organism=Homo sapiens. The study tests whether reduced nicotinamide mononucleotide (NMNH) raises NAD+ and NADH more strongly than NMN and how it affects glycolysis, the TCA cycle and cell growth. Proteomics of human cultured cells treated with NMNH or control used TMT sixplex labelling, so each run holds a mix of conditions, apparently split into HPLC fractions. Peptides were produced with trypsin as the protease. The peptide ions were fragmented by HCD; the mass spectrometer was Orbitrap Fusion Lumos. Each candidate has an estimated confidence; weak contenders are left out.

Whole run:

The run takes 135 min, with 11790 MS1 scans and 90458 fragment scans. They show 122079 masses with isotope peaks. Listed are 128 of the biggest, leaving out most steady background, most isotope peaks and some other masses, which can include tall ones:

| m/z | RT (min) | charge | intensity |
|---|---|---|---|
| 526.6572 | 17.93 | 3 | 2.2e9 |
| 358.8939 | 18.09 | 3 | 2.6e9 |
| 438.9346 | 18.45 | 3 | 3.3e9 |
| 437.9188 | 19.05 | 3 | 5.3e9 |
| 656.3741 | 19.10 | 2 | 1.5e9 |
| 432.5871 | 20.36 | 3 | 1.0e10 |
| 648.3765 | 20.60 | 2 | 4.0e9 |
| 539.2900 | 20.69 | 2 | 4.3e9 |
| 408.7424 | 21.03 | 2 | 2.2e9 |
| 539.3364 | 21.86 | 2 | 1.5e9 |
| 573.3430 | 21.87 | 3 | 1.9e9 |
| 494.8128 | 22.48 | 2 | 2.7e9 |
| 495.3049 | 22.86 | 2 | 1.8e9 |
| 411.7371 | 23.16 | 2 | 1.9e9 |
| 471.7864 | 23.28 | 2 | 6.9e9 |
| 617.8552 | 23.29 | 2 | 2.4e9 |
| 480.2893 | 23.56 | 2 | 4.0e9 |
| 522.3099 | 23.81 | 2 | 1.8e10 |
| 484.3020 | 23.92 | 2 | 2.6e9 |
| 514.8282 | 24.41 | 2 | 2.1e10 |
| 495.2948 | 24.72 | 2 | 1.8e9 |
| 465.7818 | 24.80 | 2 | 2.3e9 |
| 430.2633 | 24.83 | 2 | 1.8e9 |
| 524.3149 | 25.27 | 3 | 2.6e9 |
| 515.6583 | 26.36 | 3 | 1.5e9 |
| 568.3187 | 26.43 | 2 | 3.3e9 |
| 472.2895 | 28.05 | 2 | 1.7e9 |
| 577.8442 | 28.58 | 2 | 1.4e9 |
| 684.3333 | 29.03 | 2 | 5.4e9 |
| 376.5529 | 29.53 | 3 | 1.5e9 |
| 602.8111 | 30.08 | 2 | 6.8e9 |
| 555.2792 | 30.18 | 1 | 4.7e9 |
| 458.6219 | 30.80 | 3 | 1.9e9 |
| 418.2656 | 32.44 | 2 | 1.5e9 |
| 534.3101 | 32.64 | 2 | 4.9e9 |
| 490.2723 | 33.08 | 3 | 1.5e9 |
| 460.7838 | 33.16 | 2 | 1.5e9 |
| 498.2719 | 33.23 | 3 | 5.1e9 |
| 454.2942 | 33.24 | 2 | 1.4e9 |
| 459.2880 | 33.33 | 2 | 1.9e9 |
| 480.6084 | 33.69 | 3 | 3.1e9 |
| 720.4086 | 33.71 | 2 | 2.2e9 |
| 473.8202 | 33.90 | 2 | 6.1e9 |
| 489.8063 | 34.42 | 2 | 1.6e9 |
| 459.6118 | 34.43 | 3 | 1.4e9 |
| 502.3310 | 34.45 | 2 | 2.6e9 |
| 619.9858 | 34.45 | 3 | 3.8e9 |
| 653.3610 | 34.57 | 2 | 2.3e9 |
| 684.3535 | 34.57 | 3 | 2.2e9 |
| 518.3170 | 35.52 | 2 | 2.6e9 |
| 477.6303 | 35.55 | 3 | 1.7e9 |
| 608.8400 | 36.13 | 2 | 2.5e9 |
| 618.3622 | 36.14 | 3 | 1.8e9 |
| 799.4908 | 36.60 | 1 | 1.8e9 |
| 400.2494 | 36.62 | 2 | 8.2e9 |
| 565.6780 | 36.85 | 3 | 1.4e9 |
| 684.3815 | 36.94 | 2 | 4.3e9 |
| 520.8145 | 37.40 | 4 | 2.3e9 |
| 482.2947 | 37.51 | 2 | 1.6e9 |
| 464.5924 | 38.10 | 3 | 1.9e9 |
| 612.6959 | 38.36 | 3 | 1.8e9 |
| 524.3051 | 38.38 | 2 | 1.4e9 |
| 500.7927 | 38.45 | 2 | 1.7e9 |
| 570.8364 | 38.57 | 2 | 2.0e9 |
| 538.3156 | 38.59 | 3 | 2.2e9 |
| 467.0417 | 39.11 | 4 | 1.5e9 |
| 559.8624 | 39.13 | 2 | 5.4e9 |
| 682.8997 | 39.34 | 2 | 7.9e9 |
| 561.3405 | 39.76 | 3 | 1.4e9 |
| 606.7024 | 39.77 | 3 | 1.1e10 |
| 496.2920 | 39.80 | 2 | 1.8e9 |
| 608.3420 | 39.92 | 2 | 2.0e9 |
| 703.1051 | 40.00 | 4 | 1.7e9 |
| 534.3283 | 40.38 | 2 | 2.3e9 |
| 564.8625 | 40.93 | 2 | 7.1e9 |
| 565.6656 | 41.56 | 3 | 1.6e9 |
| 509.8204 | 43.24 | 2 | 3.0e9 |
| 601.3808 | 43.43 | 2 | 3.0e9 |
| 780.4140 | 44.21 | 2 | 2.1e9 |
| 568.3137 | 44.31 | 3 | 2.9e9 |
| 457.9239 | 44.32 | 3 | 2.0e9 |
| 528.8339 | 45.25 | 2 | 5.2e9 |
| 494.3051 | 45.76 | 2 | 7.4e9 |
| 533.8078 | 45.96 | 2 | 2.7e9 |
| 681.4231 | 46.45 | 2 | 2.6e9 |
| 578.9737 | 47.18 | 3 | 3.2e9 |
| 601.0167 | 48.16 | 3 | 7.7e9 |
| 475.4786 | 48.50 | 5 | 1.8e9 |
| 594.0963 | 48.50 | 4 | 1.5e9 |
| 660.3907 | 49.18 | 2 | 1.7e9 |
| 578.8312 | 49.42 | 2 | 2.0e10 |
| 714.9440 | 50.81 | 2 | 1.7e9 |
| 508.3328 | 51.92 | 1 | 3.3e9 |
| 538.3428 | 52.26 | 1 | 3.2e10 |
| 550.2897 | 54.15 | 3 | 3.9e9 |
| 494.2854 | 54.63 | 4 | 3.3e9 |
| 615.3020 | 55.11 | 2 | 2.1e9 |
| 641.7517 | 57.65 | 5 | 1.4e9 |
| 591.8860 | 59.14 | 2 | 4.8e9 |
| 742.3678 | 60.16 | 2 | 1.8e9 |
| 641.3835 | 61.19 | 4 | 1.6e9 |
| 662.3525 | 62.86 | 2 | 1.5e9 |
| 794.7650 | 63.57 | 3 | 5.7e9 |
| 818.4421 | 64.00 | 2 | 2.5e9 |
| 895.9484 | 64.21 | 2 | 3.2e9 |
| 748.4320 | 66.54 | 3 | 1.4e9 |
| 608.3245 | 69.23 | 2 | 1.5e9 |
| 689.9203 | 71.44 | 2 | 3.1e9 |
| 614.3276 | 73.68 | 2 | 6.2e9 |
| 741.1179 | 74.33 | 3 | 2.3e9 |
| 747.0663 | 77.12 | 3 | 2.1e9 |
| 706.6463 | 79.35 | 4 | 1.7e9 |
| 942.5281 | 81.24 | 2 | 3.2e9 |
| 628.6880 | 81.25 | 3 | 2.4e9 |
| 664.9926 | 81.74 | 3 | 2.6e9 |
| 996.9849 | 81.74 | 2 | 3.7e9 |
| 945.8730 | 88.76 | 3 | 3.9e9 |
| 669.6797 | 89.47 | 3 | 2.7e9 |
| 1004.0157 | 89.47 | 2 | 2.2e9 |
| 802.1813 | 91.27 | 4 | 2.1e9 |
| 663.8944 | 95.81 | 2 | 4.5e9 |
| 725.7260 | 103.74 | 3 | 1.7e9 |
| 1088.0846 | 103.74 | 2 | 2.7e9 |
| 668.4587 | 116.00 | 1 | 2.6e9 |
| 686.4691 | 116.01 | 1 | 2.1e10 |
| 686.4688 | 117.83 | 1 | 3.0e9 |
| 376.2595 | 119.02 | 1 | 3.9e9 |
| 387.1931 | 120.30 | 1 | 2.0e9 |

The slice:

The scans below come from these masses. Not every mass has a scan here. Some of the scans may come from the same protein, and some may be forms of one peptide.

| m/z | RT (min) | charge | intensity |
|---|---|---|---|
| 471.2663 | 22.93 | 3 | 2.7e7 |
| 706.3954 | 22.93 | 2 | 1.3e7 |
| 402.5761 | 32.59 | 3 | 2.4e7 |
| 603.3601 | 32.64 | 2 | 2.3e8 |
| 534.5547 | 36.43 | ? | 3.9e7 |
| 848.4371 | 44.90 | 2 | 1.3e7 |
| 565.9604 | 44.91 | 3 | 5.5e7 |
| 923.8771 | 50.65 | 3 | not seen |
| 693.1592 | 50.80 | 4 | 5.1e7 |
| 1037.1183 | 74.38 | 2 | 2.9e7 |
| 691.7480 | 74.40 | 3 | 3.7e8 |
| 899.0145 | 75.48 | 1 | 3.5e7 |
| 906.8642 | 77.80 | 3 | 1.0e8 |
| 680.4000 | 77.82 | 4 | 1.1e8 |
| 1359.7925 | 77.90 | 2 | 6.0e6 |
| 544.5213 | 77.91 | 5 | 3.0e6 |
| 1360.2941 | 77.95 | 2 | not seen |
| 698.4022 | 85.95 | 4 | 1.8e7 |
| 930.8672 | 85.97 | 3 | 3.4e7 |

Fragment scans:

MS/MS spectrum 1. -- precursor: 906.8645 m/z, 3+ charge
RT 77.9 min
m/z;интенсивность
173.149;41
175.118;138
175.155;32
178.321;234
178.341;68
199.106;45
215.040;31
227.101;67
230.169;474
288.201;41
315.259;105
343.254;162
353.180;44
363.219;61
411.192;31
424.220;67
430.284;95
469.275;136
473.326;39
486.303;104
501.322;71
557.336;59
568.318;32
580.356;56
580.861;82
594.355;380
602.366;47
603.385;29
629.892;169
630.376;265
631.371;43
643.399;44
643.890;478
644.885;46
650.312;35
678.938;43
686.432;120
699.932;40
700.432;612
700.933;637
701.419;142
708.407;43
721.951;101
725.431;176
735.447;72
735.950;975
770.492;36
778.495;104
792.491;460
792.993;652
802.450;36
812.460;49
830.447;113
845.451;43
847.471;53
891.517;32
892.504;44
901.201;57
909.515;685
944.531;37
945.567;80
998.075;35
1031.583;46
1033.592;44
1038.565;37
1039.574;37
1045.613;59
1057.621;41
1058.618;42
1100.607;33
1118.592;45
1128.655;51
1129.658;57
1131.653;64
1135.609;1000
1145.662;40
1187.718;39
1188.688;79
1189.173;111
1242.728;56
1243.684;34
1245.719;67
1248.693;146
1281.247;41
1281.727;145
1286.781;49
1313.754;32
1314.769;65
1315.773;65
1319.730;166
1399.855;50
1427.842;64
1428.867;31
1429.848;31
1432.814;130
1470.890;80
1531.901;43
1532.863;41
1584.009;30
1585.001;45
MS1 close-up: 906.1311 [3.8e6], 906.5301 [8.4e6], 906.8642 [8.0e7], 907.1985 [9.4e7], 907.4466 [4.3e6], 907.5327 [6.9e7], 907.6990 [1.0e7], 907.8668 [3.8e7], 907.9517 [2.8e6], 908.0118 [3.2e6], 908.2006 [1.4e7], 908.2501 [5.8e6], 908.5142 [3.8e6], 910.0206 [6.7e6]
Ranked matches:
  [+229.1629]-LSAEAEK[+229.1629]VLALPEPSPAAPTLR (prob. 0.99)
Matched peaks:
ion	m/z
y_1	175.118
y_2	288.201
y_4	486.303
y_5	557.336
y_7	725.431
y_7^2	363.219
y_8	812.460
y_9	909.515
y_10	1038.565
y_11	1135.609
y_12	1248.693
y_13	1319.730
y_14	1432.814
y_15	1531.901
b_1	343.254
b_2	430.284
b_3	501.322
b_6	830.447
b_7^2	594.355
b_8	1286.781
b_8^2	643.890
b_9	1399.855
b_9^2	700.432
b_10	1470.890
b_10^2	735.950
b_11^2	792.491
y_4-NH3	469.275
y_7-NH3	708.407
y_11-NH3	1118.592
a_1	315.259
a_3	473.326
a_6	802.450
int. PT	199.106
int. PE	227.101
int. PSPA	353.180
int. PSPAA	424.220
tag ion	230.169
b_9^2 M+1	700.933
b_11^2 M+1	792.993
y_10 M+1	1039.574

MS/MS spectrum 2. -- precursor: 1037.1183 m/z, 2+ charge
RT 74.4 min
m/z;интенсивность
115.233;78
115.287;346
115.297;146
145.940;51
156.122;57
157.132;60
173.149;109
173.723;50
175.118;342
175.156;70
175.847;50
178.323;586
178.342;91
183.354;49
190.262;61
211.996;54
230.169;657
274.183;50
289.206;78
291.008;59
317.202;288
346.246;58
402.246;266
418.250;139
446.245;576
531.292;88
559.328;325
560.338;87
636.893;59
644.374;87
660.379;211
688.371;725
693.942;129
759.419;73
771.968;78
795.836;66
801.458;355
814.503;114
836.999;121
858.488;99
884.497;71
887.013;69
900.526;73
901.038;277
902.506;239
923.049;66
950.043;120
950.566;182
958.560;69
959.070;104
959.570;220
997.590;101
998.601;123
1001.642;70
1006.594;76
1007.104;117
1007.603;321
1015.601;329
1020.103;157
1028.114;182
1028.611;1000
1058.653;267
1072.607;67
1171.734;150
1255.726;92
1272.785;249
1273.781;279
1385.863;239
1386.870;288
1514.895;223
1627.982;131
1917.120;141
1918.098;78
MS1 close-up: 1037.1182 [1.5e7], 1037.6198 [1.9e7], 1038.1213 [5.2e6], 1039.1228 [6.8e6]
Ranked matches:
  [+229.1629]-SELELTLGK[+229.1629]LEQVR (prob. 0.99)
Matched peaks:
ion	m/z
y_1	175.118
y_2	274.183
y_3	402.246
y_4	531.292
y_5	644.374
y_6	1001.642
y_7	1058.653
y_8	1171.734
y_9	1272.785
y_9^2	636.893
y_10	1385.863
y_11	1514.895
y_12	1627.982
y_12^2	814.503
b_1	317.202
b_2	446.245
b_3	559.328
b_4	688.371
b_5	801.458
b_6	902.506
b_7	1015.601
b_8	1072.607
b_10^2	771.968
b_12^2	900.526
b_6-H2O	884.497
b_7-H2O	997.590
a_1	289.206
a_2	418.250
a_4	660.379
precursor-H2O^2	1028.114
precursor-NH3^2	1028.611
tag ion	230.169
b_7-H2O M+1	998.601
y_9 M+1	1273.781
y_10 M+1	1386.870

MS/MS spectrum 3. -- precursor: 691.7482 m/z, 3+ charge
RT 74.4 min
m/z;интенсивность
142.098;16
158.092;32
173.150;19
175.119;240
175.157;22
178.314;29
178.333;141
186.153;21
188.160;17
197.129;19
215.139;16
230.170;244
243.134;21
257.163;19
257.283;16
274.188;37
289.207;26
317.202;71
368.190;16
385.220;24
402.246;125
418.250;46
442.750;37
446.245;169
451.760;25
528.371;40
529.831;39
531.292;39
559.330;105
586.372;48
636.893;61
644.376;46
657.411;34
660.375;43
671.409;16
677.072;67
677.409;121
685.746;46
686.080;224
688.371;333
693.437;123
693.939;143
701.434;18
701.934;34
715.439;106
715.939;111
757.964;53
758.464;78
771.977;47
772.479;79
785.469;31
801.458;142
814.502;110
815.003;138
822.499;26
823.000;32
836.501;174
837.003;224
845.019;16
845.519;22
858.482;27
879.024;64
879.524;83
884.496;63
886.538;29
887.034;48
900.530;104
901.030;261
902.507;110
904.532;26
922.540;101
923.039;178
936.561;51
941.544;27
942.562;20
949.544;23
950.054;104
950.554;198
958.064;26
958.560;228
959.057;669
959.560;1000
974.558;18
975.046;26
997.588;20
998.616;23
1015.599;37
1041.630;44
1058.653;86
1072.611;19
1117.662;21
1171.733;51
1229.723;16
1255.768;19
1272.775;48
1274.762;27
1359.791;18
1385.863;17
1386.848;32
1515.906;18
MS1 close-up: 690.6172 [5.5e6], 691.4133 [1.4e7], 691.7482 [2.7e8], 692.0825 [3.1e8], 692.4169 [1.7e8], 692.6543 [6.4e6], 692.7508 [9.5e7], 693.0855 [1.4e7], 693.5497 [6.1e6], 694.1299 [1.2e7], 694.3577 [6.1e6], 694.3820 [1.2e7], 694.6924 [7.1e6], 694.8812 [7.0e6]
The same neutral mass as scan 2, in a different charge state and at about the same time. Recurring here: scan 2's y_4, y_5, y_7, y_8, y_9, y_9^2, y_10 and y_12^2.
Ranked matches:
  [+229.1629]-SELELTLGK[+229.1629]LEQVR (prob. 0.99)
Matched peaks:
ion	m/z
y_1	175.119
y_2	274.188
y_3	402.246
y_4	531.292
y_5	644.376
y_7	1058.653
y_7^2	529.831
y_8	1171.733
y_8^2	586.372
y_9	1272.775
y_9^2	636.893
y_10	1385.863
y_10^2	693.437
y_11^2	757.964
y_12^2	814.502
y_13^2	879.024
b_1	317.202
b_2	446.245
b_3	559.330
b_4	688.371
b_5	801.458
b_6	902.507
b_7	1015.599
b_8	1072.611
b_9^2	715.439
b_10^2	771.977
b_11^2	836.501
b_12^2	900.530
b_13^2	950.054
y_1-NH3	158.092
y_2-NH3	257.163
y_3-NH3	385.220
y_7-NH3	1041.630
y_9-NH3	1255.768
b_6-H2O	884.496
b_7-H2O	997.588
b_13-NH3^2	941.544
a_1	289.207
a_2	418.250
a_4	660.375
precursor-H2O^3	685.746
precursor-NH3^3	686.080
int. LGK[+229.1629]	528.371
int. GK[+229.1629]LE	657.411
tag ion	230.170
y_10^2 M+1	693.939
b_9^2 M+1	715.939
y_11^2 M+1	758.464
b_10^2 M+1	772.479
y_12^2 M+1	815.003
b_11^2 M+1	837.003
y_13^2 M+1	879.524
b_13^2 M+1	950.554

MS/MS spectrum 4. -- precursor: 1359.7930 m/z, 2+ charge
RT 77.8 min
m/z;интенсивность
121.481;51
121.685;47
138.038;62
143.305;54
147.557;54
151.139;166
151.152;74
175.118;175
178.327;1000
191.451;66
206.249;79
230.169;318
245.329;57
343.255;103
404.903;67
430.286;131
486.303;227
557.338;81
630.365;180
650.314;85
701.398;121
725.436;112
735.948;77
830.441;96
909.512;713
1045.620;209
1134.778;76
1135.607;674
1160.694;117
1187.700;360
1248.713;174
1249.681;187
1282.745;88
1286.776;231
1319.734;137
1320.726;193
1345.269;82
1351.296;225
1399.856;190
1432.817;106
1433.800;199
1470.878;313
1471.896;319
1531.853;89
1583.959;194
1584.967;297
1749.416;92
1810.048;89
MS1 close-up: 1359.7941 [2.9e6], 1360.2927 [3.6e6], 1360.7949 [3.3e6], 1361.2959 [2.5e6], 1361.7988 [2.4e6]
The same neutral mass as scan 1, in a different charge state and at about the same time. Recurring here: that scan's y_4, y_5, y_7, y_9, y_11, y_12, y_13 and y_14.
Ranked matches:
  [+229.1629]-LSAEAEK[+229.1629]VLALPEPSPAAPTLR (prob. 0.99)
Matched peaks:
ion	m/z
y_1	175.118
y_4	486.303
y_5	557.338
y_7	725.436
y_9	909.512
y_11	1135.607
y_12	1248.713
y_13	1319.734
y_14	1432.817
b_1	343.255
b_2	430.286
b_4	630.365
b_5	701.398
b_6	830.441
b_7	1187.700
b_8	1286.776
b_9	1399.856
b_10	1470.878
b_11	1583.959
b_13	1810.048
precursor-NH3^2	1351.296
tag ion	230.169
y_13 M+1	1320.726
b_11 M+1	1584.967

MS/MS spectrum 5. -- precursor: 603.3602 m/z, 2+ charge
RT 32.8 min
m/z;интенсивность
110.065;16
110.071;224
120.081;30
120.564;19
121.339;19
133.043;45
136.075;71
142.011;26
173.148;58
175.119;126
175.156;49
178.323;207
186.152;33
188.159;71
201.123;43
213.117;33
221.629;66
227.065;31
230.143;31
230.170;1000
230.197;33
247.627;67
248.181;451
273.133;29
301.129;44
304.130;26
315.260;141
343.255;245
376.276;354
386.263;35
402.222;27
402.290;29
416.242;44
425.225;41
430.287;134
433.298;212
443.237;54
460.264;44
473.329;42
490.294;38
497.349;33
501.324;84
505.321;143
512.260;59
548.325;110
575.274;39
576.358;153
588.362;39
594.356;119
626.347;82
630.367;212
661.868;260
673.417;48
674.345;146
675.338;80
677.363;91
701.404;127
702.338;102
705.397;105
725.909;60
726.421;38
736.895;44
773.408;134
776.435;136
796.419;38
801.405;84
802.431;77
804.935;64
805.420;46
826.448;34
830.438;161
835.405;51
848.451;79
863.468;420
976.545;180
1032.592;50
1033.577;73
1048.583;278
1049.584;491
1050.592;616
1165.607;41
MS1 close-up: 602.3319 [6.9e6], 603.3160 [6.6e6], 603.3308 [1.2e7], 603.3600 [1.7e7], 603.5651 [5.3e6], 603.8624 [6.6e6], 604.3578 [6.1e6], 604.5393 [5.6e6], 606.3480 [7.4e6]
Compared with scan 4, this peptide measures about 1512.87 Da lighter. Shared peaks include that scan's b_1, b_2, b_4 and b_5.
Ranked matches:
  [+229.1629]-LSAEAEK[+229.1629] (prob. 0.99)
Matched peaks:
ion	m/z
y_1	376.276
y_2	505.321
y_3	576.358
y_4	705.397
y_5	776.435
y_6	863.468
b_1	343.255
b_2	430.287
b_3	501.324
b_4	630.367
b_5	701.404
a_1	315.260
a_2	402.290
a_3	473.329
precursor-H2O^2	594.356
tag ion	230.170

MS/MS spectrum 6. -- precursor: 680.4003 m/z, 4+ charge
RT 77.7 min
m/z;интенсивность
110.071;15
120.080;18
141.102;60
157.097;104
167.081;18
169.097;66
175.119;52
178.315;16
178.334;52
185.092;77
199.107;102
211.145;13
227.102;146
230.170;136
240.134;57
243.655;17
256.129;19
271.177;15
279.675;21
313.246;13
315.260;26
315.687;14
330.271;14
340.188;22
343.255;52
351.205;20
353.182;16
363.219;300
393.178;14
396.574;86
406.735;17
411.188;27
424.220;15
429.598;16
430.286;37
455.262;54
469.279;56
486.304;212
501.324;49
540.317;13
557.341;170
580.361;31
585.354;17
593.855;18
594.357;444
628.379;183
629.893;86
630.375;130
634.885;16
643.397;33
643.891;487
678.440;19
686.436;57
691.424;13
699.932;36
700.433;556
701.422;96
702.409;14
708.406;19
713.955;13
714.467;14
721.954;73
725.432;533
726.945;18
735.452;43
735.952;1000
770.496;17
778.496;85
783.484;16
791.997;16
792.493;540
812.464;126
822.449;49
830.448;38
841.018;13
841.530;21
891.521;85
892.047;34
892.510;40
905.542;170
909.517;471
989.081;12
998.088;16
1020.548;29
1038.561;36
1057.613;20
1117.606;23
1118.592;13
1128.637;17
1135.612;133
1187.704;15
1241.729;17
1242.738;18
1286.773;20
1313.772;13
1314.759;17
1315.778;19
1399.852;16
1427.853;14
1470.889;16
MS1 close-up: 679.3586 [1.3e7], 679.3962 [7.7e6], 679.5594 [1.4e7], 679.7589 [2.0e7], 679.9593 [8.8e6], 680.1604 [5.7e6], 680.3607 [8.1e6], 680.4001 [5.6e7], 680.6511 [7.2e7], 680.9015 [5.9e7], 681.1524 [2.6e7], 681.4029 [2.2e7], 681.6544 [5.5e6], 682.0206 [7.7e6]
The same neutral mass as scan 1, at another charge and at about the same time. Recurring here: that scan's y_4, y_5, y_7, y_7^2, y_8, y_9, y_10 and y_11.
Ranked matches:
  [+229.1629]-LSAEAEK[+229.1629]VLALPEPSPAAPTLR (prob. 0.99)
Matched peaks:
ion	m/z
y_1	175.119
y_4	486.304
y_4^2	243.655
y_5	557.341
y_6	628.379
y_7	725.432
y_7^2	363.219
y_8	812.464
y_8^2	406.735
y_9	909.517
y_9^2	455.262
y_10	1038.561
y_11	1135.612
b_1	343.255
b_2	430.286
b_3	501.324
b_6	830.448
b_7	1187.704
b_7^2	594.357
b_8	1286.773
b_8^2	643.891
b_9	1399.852
b_9^2	700.433
b_10	1470.889
b_10^2	735.952
b_11^2	792.493
b_12^2	841.018
b_13^2	905.542
y_2-NH3	271.177
y_4-NH3	469.279
y_5-NH3	540.317
y_7-NH3	708.406
y_10-H2O	1020.548
y_11-H2O	1117.606
y_11-NH3	1118.592
b_7-H2O^2	585.354
b_8-H2O^2	634.885
b_9-H2O^2	691.424
b_10-H2O^2	726.945
b_11-H2O^2	783.484
a_1	315.260
int. PA-CO	141.102
int. PS-CO	157.097
int. PS-H2O	167.081
int. PA	169.097
int. PS	185.092
int. PT	199.107
int. LP	211.145
int. PE	227.102
int. PAA	240.134
int. SPA	256.129
int. LPE	340.188
int. PSPA	353.182
int. PEPS	411.188
int. PSPAA	424.220
tag ion	230.170

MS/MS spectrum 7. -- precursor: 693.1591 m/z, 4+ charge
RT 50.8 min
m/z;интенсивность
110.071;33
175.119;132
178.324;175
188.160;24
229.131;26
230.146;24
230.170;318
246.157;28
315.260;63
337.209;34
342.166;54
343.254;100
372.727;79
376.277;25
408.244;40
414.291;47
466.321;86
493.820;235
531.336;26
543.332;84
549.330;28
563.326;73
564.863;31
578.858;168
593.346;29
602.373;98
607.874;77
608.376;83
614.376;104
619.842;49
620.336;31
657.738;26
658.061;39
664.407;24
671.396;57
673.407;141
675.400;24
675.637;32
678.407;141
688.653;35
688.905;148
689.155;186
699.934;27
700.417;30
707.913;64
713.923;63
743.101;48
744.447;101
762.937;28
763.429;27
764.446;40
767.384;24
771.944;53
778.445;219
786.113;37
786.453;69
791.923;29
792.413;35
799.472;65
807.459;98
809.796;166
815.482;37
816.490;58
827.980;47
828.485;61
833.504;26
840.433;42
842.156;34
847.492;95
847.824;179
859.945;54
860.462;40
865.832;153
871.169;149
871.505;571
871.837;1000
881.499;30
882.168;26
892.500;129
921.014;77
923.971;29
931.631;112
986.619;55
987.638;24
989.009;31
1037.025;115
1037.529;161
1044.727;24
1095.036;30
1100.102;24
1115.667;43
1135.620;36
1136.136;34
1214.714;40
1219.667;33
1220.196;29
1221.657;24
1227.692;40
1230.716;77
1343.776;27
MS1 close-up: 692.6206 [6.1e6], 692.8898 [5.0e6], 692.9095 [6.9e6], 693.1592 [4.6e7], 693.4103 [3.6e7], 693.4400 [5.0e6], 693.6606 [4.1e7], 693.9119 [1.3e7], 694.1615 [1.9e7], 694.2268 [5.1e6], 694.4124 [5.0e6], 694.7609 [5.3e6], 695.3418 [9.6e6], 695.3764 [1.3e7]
Ranked matches:
  [+229.1629]-IAEQQK[+229.1629]AQAEVEGLGK[+229.1629]GVAR (prob. 0.99)
Matched peaks:
ion	m/z
y_1	175.119
y_2	246.157
y_8	986.619
y_8^2	493.820
y_9	1115.667
y_10^2	607.874
y_11	1343.776
y_12^2	707.913
y_13^2	771.944
y_14^2	807.459
y_15^3	657.738
y_16^3	700.417
y_17^3	743.101
y_18^3	786.113
y_19^3	809.796
b_1	343.254
b_2	414.291
b_3	543.332
b_4	671.396
b_6^2	578.858
b_7^2	614.376
b_8^2	678.407
b_9^2	713.923
b_10^2	778.445
b_11^2	827.980
b_12^2	892.500
b_13^2	921.014
b_18^3	842.156
b_19^3	865.832
y_2-NH3	229.131
y_9-H2O^2	549.330
y_13-H2O^2	762.937
y_13-NH3^2	763.429
a_1	315.260
precursor-H2O^4	688.653
precursor-NH3^4	688.905
tag ion	230.170
y_10^2 M+1	608.376
precursor-NH3^4 M+1	689.155
y_18^3 M+1	786.453
b_11^2 M+1	828.485

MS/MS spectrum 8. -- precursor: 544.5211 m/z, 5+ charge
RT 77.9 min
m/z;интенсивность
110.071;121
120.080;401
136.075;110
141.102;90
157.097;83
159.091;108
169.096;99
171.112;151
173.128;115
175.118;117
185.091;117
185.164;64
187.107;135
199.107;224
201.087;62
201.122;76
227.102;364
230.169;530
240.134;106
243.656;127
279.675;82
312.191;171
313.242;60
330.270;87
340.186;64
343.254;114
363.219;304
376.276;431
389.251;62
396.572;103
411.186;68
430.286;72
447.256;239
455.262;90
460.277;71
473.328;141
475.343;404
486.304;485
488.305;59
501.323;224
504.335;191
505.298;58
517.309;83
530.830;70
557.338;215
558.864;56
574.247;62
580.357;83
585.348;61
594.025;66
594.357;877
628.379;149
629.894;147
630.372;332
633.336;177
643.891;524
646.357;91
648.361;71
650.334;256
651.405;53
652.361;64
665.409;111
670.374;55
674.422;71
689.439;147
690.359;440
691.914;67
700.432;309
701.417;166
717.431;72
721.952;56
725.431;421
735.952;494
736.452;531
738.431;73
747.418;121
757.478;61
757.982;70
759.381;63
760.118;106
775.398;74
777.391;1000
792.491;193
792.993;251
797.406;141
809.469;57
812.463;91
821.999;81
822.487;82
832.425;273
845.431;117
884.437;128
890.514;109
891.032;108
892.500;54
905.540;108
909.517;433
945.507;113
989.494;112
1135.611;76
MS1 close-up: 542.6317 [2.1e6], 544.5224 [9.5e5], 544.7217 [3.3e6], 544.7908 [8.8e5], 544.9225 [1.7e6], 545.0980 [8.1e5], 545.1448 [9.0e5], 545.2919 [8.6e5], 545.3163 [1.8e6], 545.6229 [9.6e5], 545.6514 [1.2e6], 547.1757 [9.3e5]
Same neutral mass as scan 4, in a different charge state and at about the same time. Recurring here: scan 4's b_2, b_4, y_1, y_4, y_5, y_7, y_9 and y_11.
Ranked matches:
  [+229.1629]-LSAEAEK[+229.1629]VLALPEPSPAAPTLR (prob. 0.99)
Matched peaks:
ion	m/z
y_1	175.118
y_3	389.251
y_4	486.304
y_4^2	243.656
y_5	557.338
y_6	628.379
y_7	725.431
y_7^2	363.219
y_8	812.463
y_9	909.517
y_9^2	455.262
y_11	1135.611
b_1	343.254
b_2	430.286
b_3	501.323
b_4	630.372
b_7^2	594.357
b_8^2	643.891
b_9^2	700.432
b_10^2	735.952
b_11^2	792.491
b_13^2	905.540
b_7-H2O^2	585.348
b_9-NH3^2	691.914
a_3	473.328
int. PAA	240.134
int. PTL	312.191
int. LPE	340.186
int. PEPS	411.186
tag ion	230.169
b_10^2 M+1	736.452
b_11^2 M+1	792.993

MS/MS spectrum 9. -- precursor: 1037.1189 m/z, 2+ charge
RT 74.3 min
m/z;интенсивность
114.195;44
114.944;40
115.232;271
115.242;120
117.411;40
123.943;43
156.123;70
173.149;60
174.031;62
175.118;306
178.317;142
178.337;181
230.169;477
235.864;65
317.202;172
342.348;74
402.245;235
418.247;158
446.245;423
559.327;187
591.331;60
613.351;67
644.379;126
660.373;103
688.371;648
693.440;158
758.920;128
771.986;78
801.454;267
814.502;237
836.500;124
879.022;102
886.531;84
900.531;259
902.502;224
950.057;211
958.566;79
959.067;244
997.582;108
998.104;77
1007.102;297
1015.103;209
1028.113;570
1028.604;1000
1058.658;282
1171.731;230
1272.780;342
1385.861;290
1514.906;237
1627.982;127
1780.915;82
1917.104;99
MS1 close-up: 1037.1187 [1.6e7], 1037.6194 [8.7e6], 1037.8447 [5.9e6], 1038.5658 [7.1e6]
The same neutral mass as scan 3, in a different charge state and at about the same time. Recurring here: that scan's y_5, y_7, y_8, y_9, y_10, y_10^2, y_12^2 and y_13^2.
Ranked matches:
  [+229.1629]-SELELTLGK[+229.1629]LEQVR (prob. 0.99)
Matched peaks:
ion	m/z
y_1	175.118
y_3	402.245
y_5	644.379
y_7	1058.658
y_8	1171.731
y_9	1272.780
y_10	1385.861
y_10^2	693.440
y_11	1514.906
y_12	1627.982
y_12^2	814.502
y_13^2	879.022
b_1	317.202
b_2	446.245
b_3	559.327
b_4	688.371
b_5	801.454
b_6	902.502
b_10^2	771.986
b_11^2	836.500
b_12^2	900.531
b_13^2	950.057
b_7-H2O	997.582
a_2	418.247
a_4	660.373
precursor-H2O^2	1028.113
precursor-NH3^2	1028.604
tag ion	230.169

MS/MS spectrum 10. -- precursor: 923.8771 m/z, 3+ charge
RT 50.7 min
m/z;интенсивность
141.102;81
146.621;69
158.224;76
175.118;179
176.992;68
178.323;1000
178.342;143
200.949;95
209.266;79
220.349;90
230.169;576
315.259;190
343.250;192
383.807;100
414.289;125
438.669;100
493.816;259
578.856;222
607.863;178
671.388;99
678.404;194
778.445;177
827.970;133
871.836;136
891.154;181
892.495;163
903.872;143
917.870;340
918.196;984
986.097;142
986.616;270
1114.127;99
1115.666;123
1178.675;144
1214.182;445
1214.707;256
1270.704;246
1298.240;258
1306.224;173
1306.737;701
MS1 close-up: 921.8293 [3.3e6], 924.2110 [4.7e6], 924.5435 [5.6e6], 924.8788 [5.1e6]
The same neutral mass as scan 7, at another charge and at about the same time. Recurring here: scan 7's b_10^2, b_11^2, b_12^2, y_1, y_8, y_8^2, y_9 and y_10^2.
Ranked matches:
  [+229.1629]-IAEQQK[+229.1629]AQAEVEGLGK[+229.1629]GVAR (prob. 0.99)
Matched peaks:
ion	m/z
y_1	175.118
y_8	986.616
y_8^2	493.816
y_9	1115.666
y_10^2	607.863
y_15^2	986.097
y_17^2	1114.127
y_18^2	1178.675
y_19^2	1214.182
b_1	343.250
b_2	414.289
b_4	671.388
b_6^2	578.856
b_8^2	678.404
b_10^2	778.445
b_11^2	827.970
b_12^2	892.495
b_19^2	1298.240
a_1	315.259
precursor-H2O^3	917.870
precursor-NH3^3	918.196
tag ion	230.169

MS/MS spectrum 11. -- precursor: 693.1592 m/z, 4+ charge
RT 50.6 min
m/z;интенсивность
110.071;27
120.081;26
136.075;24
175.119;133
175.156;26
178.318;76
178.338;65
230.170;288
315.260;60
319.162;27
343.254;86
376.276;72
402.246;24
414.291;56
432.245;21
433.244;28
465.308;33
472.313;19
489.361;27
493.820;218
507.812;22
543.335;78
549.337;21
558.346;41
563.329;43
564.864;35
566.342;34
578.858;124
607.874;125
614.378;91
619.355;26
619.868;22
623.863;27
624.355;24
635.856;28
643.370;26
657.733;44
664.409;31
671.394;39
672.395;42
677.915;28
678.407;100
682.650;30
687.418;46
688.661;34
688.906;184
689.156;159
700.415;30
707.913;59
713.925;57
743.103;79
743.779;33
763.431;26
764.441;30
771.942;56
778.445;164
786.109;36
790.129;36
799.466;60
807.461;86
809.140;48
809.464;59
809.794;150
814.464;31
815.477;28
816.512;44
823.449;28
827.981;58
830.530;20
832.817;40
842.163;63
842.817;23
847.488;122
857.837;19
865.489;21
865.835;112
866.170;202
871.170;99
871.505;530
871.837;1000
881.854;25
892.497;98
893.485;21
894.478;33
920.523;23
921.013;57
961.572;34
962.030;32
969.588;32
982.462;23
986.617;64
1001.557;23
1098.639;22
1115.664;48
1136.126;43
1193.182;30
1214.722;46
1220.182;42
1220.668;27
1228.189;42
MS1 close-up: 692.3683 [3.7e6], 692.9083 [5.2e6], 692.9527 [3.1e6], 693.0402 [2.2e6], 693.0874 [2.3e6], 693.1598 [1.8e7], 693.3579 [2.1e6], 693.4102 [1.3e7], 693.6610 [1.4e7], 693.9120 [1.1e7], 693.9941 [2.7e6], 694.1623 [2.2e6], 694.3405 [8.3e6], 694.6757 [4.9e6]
Same precursor as scan 7 and at about the same time. Recurring here: that scan's y_12^2, y_13^2, y_14^2, y_15^3, y_16^3, y_17^3, y_18^3 and y_19^3.
Ranked matches:
  [+229.1629]-IAEQQK[+229.1629]AQAEVEGLGK[+229.1629]GVAR (prob. 0.99)
Matched peaks:
ion	m/z
y_1	175.119
y_4	402.246
y_7^2	465.308
y_8	986.617
y_8^2	493.820
y_9	1115.664
y_9^2	558.346
y_10^2	607.874
y_11^2	672.395
y_12^2	707.913
y_13^2	771.942
y_14^2	807.461
y_15^3	657.733
y_16^3	700.415
y_17^3	743.103
y_18^3	786.109
y_19^3	809.794
b_1	343.254
b_2	414.291
b_3	543.335
b_4	671.394
b_6^2	578.858
b_7^2	614.378
b_8^2	678.407
b_9^2	713.925
b_10^2	778.445
b_11^2	827.981
b_12^2	892.497
b_13^2	921.013
b_16^3	790.129
b_17^3	809.140
b_18^3	842.163
b_19^3	865.835
y_9-NH3	1098.639
y_9-H2O^2	549.337
y_13-NH3^2	763.431
a_1	315.260
precursor-H2O^4	688.661
precursor-NH3^4	688.906
tag ion	230.170
precursor-NH3^4 M+1	689.156
b_19^3 M+1	866.170

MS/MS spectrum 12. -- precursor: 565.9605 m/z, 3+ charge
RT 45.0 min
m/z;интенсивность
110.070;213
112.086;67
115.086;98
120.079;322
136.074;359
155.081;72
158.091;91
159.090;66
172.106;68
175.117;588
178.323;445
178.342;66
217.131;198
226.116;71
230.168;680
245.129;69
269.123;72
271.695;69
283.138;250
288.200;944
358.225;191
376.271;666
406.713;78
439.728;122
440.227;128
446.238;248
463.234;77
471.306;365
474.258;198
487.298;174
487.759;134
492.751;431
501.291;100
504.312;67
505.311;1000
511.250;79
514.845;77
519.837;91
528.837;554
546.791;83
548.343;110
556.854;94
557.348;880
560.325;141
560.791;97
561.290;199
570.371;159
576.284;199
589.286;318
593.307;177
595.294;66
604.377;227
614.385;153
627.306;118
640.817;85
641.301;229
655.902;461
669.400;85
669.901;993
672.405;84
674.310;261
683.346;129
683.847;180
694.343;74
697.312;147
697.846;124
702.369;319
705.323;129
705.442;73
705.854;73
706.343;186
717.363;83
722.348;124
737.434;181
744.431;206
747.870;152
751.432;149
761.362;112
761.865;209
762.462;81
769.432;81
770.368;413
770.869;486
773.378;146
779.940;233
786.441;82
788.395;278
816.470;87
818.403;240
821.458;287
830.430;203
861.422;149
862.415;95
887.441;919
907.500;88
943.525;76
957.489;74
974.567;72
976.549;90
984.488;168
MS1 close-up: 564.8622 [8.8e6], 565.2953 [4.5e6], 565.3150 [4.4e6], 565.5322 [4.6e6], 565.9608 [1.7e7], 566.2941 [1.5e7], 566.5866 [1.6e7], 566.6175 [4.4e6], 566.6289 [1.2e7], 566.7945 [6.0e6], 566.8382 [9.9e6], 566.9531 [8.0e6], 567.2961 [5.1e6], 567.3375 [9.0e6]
Ranked matches:
  [+229.1629]-SEFERLEC[+57.0215]LQR (prob. 0.90)
Matched peaks:
ion	m/z
y_1	175.117
y_4	576.284
y_5	705.323
y_6	818.403
y_7^2	487.759
b_2	446.238
b_3	593.307
b_4	722.348
b_5^2	439.728
b_7^2	560.791
b_10^2	761.362
y_1-NH3	158.091
y_7-NH3	957.489
b_5-NH3	861.422
R-NH3 immonium	112.086
F immonium	120.079
tag ion	230.168
b_5^2 M+1	440.227

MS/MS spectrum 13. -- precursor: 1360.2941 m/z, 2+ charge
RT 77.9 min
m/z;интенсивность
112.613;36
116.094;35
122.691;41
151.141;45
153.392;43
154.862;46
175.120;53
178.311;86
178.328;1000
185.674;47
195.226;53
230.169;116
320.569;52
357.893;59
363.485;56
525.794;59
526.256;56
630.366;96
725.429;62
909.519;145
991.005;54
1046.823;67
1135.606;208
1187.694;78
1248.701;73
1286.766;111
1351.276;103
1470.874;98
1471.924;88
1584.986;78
Ranked matches:
  [+229.1629]-LSAEAEK[+229.1629]VLALPEPSPAAPTLR selected as M+1 (prob. 0.90)
Matched peaks:
ion	m/z
y_1	175.120
y_7	725.429
y_9	909.519
y_11	1135.606
y_12	1248.701
b_4	630.366
b_7	1187.694
b_8	1286.766
b_10	1470.874
precursor-NH3^2	1351.276
tag ion	230.169

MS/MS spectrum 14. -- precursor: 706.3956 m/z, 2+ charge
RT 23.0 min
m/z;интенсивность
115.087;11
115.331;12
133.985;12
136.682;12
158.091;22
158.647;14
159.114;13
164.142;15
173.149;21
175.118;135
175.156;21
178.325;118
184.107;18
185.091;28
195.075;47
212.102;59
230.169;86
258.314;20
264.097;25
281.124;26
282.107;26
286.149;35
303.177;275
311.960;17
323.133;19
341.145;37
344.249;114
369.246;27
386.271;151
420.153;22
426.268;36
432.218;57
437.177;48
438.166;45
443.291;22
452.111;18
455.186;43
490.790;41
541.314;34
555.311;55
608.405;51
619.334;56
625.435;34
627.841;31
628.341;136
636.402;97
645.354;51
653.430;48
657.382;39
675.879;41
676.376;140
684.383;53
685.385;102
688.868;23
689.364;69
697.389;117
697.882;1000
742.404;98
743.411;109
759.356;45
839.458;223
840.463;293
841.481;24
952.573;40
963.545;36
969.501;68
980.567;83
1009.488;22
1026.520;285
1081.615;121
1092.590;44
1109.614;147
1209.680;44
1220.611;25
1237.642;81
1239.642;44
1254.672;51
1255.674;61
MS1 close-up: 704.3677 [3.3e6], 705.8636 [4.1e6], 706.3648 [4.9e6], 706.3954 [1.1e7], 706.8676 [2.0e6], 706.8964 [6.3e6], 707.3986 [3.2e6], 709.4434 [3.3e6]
Ranked matches:
  [+229.1629]-RGPLPTEEQR (prob. 0.99)
Matched peaks:
ion	m/z
y_1	175.118
y_2	303.177
y_3	432.218
y_6	759.356
y_8	969.501
y_9	1026.520
b_1	386.271
b_2	443.291
b_4	653.430
b_6^2	426.268
b_7	980.567
b_7^2	490.790
b_8	1109.614
b_8^2	555.311
b_9^2	619.334
y_1-NH3	158.091
y_2-NH3	286.149
y_9-NH3	1009.488
b_4-NH3	636.402
b_7-NH3	963.545
b_8-NH3	1092.590
a_4	625.435
a_7	952.573
a_8	1081.615
precursor-H2O^2	697.389
precursor-NH3^2	697.882
tag ion	230.169

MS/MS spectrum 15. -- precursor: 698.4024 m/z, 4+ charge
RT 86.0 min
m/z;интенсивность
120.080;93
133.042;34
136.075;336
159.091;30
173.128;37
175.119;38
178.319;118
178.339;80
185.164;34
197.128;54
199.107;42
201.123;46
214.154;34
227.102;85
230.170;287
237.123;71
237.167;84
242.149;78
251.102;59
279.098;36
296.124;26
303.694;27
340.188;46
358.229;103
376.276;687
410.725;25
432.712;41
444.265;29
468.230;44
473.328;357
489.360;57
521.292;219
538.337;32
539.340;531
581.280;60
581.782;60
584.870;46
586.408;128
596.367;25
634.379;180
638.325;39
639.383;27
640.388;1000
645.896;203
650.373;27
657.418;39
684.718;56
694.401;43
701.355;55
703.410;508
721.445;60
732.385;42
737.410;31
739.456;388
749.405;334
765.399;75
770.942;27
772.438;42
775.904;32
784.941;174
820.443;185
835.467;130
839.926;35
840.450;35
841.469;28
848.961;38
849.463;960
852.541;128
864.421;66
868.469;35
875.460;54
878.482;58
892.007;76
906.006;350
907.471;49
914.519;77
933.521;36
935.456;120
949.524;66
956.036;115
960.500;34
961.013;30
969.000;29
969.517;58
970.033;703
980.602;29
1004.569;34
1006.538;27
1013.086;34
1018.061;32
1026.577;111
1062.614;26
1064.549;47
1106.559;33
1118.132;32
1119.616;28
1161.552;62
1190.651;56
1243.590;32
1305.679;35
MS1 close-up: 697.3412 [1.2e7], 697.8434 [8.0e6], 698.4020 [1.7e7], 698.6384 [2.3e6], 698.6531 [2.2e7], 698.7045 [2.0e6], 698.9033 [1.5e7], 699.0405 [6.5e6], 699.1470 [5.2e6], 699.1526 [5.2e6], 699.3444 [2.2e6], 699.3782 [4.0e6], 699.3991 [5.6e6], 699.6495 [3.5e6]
Ranked matches:
  [+229.1629]-QYIN[+0.9840]AIK[+229.1629]DYELQLVTYK[+229.1629] (prob. 0.99)
Matched peaks:
ion	m/z
y_1	376.276
y_2	539.340
y_3	640.388
y_4	739.456
y_5	852.541
y_6	980.602
b_1	358.229
b_2	521.292
b_3	634.379
b_4	749.405
b_5	820.443
b_6	933.521
b_7^2	645.896
b_8^2	703.410
b_9^2	784.941
b_10^2	849.463
b_11^2	906.006
b_12^2	970.033
b_13^2	1026.577
y_4-H2O	721.445
y_7-H2O^2	538.337
y_13-NH3^2	1013.086
b_4-NH3	732.385
b_8-H2O^2	694.401
b_10-H2O^2	840.450
b_13-NH3^2	1018.061
b_15-NH3^2	1118.132
int. VT-CO	173.128
int. VT	201.123
int. LQ-CO	214.154
int. LQ	242.149
int. DY-CO	251.102
int. DY	279.098
int. N[+0.9840]AIK[+229.1629]	657.418
int. K[+229.1629]DYE	765.399
Y immonium	136.075
tag ion	230.170

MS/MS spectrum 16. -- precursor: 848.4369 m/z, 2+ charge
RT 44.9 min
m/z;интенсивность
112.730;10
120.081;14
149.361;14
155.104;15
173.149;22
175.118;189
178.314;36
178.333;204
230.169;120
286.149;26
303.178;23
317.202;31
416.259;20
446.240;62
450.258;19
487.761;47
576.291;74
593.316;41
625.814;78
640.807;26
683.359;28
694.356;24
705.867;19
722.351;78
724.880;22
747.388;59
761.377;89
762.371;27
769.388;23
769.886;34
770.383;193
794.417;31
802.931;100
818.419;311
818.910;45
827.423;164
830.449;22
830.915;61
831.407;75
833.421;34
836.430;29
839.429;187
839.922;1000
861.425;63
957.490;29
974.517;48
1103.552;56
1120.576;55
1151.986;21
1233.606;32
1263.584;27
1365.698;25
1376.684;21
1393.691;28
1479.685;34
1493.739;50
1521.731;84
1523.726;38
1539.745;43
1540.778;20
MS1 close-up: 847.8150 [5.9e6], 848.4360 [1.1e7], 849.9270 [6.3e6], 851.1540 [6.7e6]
Same neutral mass as scan 12, at another charge and at about the same time. Recurring here: that scan's b_2, b_3, b_4, b_10^2, y_1, y_4, y_6 and y_7^2.
Ranked matches:
  [+229.1629]-SEFERLEC[+57.0215]LQR (prob. 0.99)
Matched peaks:
ion	m/z
y_1	175.118
y_2	303.178
y_3	416.259
y_4	576.291
y_6	818.419
y_7	974.517
y_7^2	487.761
y_8	1103.552
y_9^2	625.814
b_1	317.202
b_2	446.240
b_3	593.316
b_4	722.351
b_7	1120.576
b_8^2	640.807
b_9	1393.691
b_10	1521.731
b_10^2	761.377
y_2-NH3	286.149
y_7-NH3	957.490
y_9-NH3	1233.606
b_5-NH3	861.425
b_8-NH3	1263.584
b_9-NH3	1376.684
a_4	694.356
a_9	1365.698
precursor-H2O^2	839.429
precursor-NH3^2	839.922
F immonium	120.081
tag ion	230.169

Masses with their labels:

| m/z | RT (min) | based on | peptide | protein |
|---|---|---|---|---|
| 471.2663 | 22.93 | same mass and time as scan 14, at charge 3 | [+229.1629]-RGPLPTEEQR | PLEC |
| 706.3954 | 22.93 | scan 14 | [+229.1629]-RGPLPTEEQR | PLEC |
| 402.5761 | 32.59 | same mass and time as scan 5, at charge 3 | [+229.1629]-LSAEAEK[+229.1629] | PLEC |
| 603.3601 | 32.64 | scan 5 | [+229.1629]-LSAEAEK[+229.1629] | PLEC |
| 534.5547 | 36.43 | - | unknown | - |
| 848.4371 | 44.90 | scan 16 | [+229.1629]-SEFERLEC[+57.0215]LQR | PLEC |
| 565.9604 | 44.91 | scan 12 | [+229.1629]-SEFERLEC[+57.0215]LQR | PLEC |
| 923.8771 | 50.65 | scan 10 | [+229.1629]-IAEQQK[+229.1629]AQAEVEGLGK[+229.1629]GVAR | PLEC |
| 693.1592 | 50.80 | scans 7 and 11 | [+229.1629]-IAEQQK[+229.1629]AQAEVEGLGK[+229.1629]GVAR | PLEC |
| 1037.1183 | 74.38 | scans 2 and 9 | [+229.1629]-SELELTLGK[+229.1629]LEQVR | PLEC |
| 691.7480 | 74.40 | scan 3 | [+229.1629]-SELELTLGK[+229.1629]LEQVR | PLEC |
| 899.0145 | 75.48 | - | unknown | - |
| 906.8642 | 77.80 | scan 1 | [+229.1629]-LSAEAEK[+229.1629]VLALPEPSPAAPTLR | PLEC |
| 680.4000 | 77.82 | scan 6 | [+229.1629]-LSAEAEK[+229.1629]VLALPEPSPAAPTLR | PLEC |
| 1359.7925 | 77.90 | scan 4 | [+229.1629]-LSAEAEK[+229.1629]VLALPEPSPAAPTLR | PLEC |
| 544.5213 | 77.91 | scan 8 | [+229.1629]-LSAEAEK[+229.1629]VLALPEPSPAAPTLR | PLEC |
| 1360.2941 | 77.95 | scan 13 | [+229.1629]-LSAEAEK[+229.1629]VLALPEPSPAAPTLR selected as M+1 | PLEC |
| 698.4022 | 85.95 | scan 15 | [+229.1629]-QYIN[+0.9840]AIK[+229.1629]DYELQLVTYK[+229.1629] | PLEC |
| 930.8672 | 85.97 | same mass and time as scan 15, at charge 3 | [+229.1629]-QYIN[+0.9840]AIK[+229.1629]DYELQLVTYK[+229.1629] | PLEC |

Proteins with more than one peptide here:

- Scans 1, 2, 3, 4, 5, 6, 7, 8, 9, 10, 11, 12, 13, 14, 15 and 16: 7 peptides of Plectin (PLEC, Q15149). These scans cover residues 129-138, 523-533, 1160-1215 and 1411-1427 of its 4684 residues.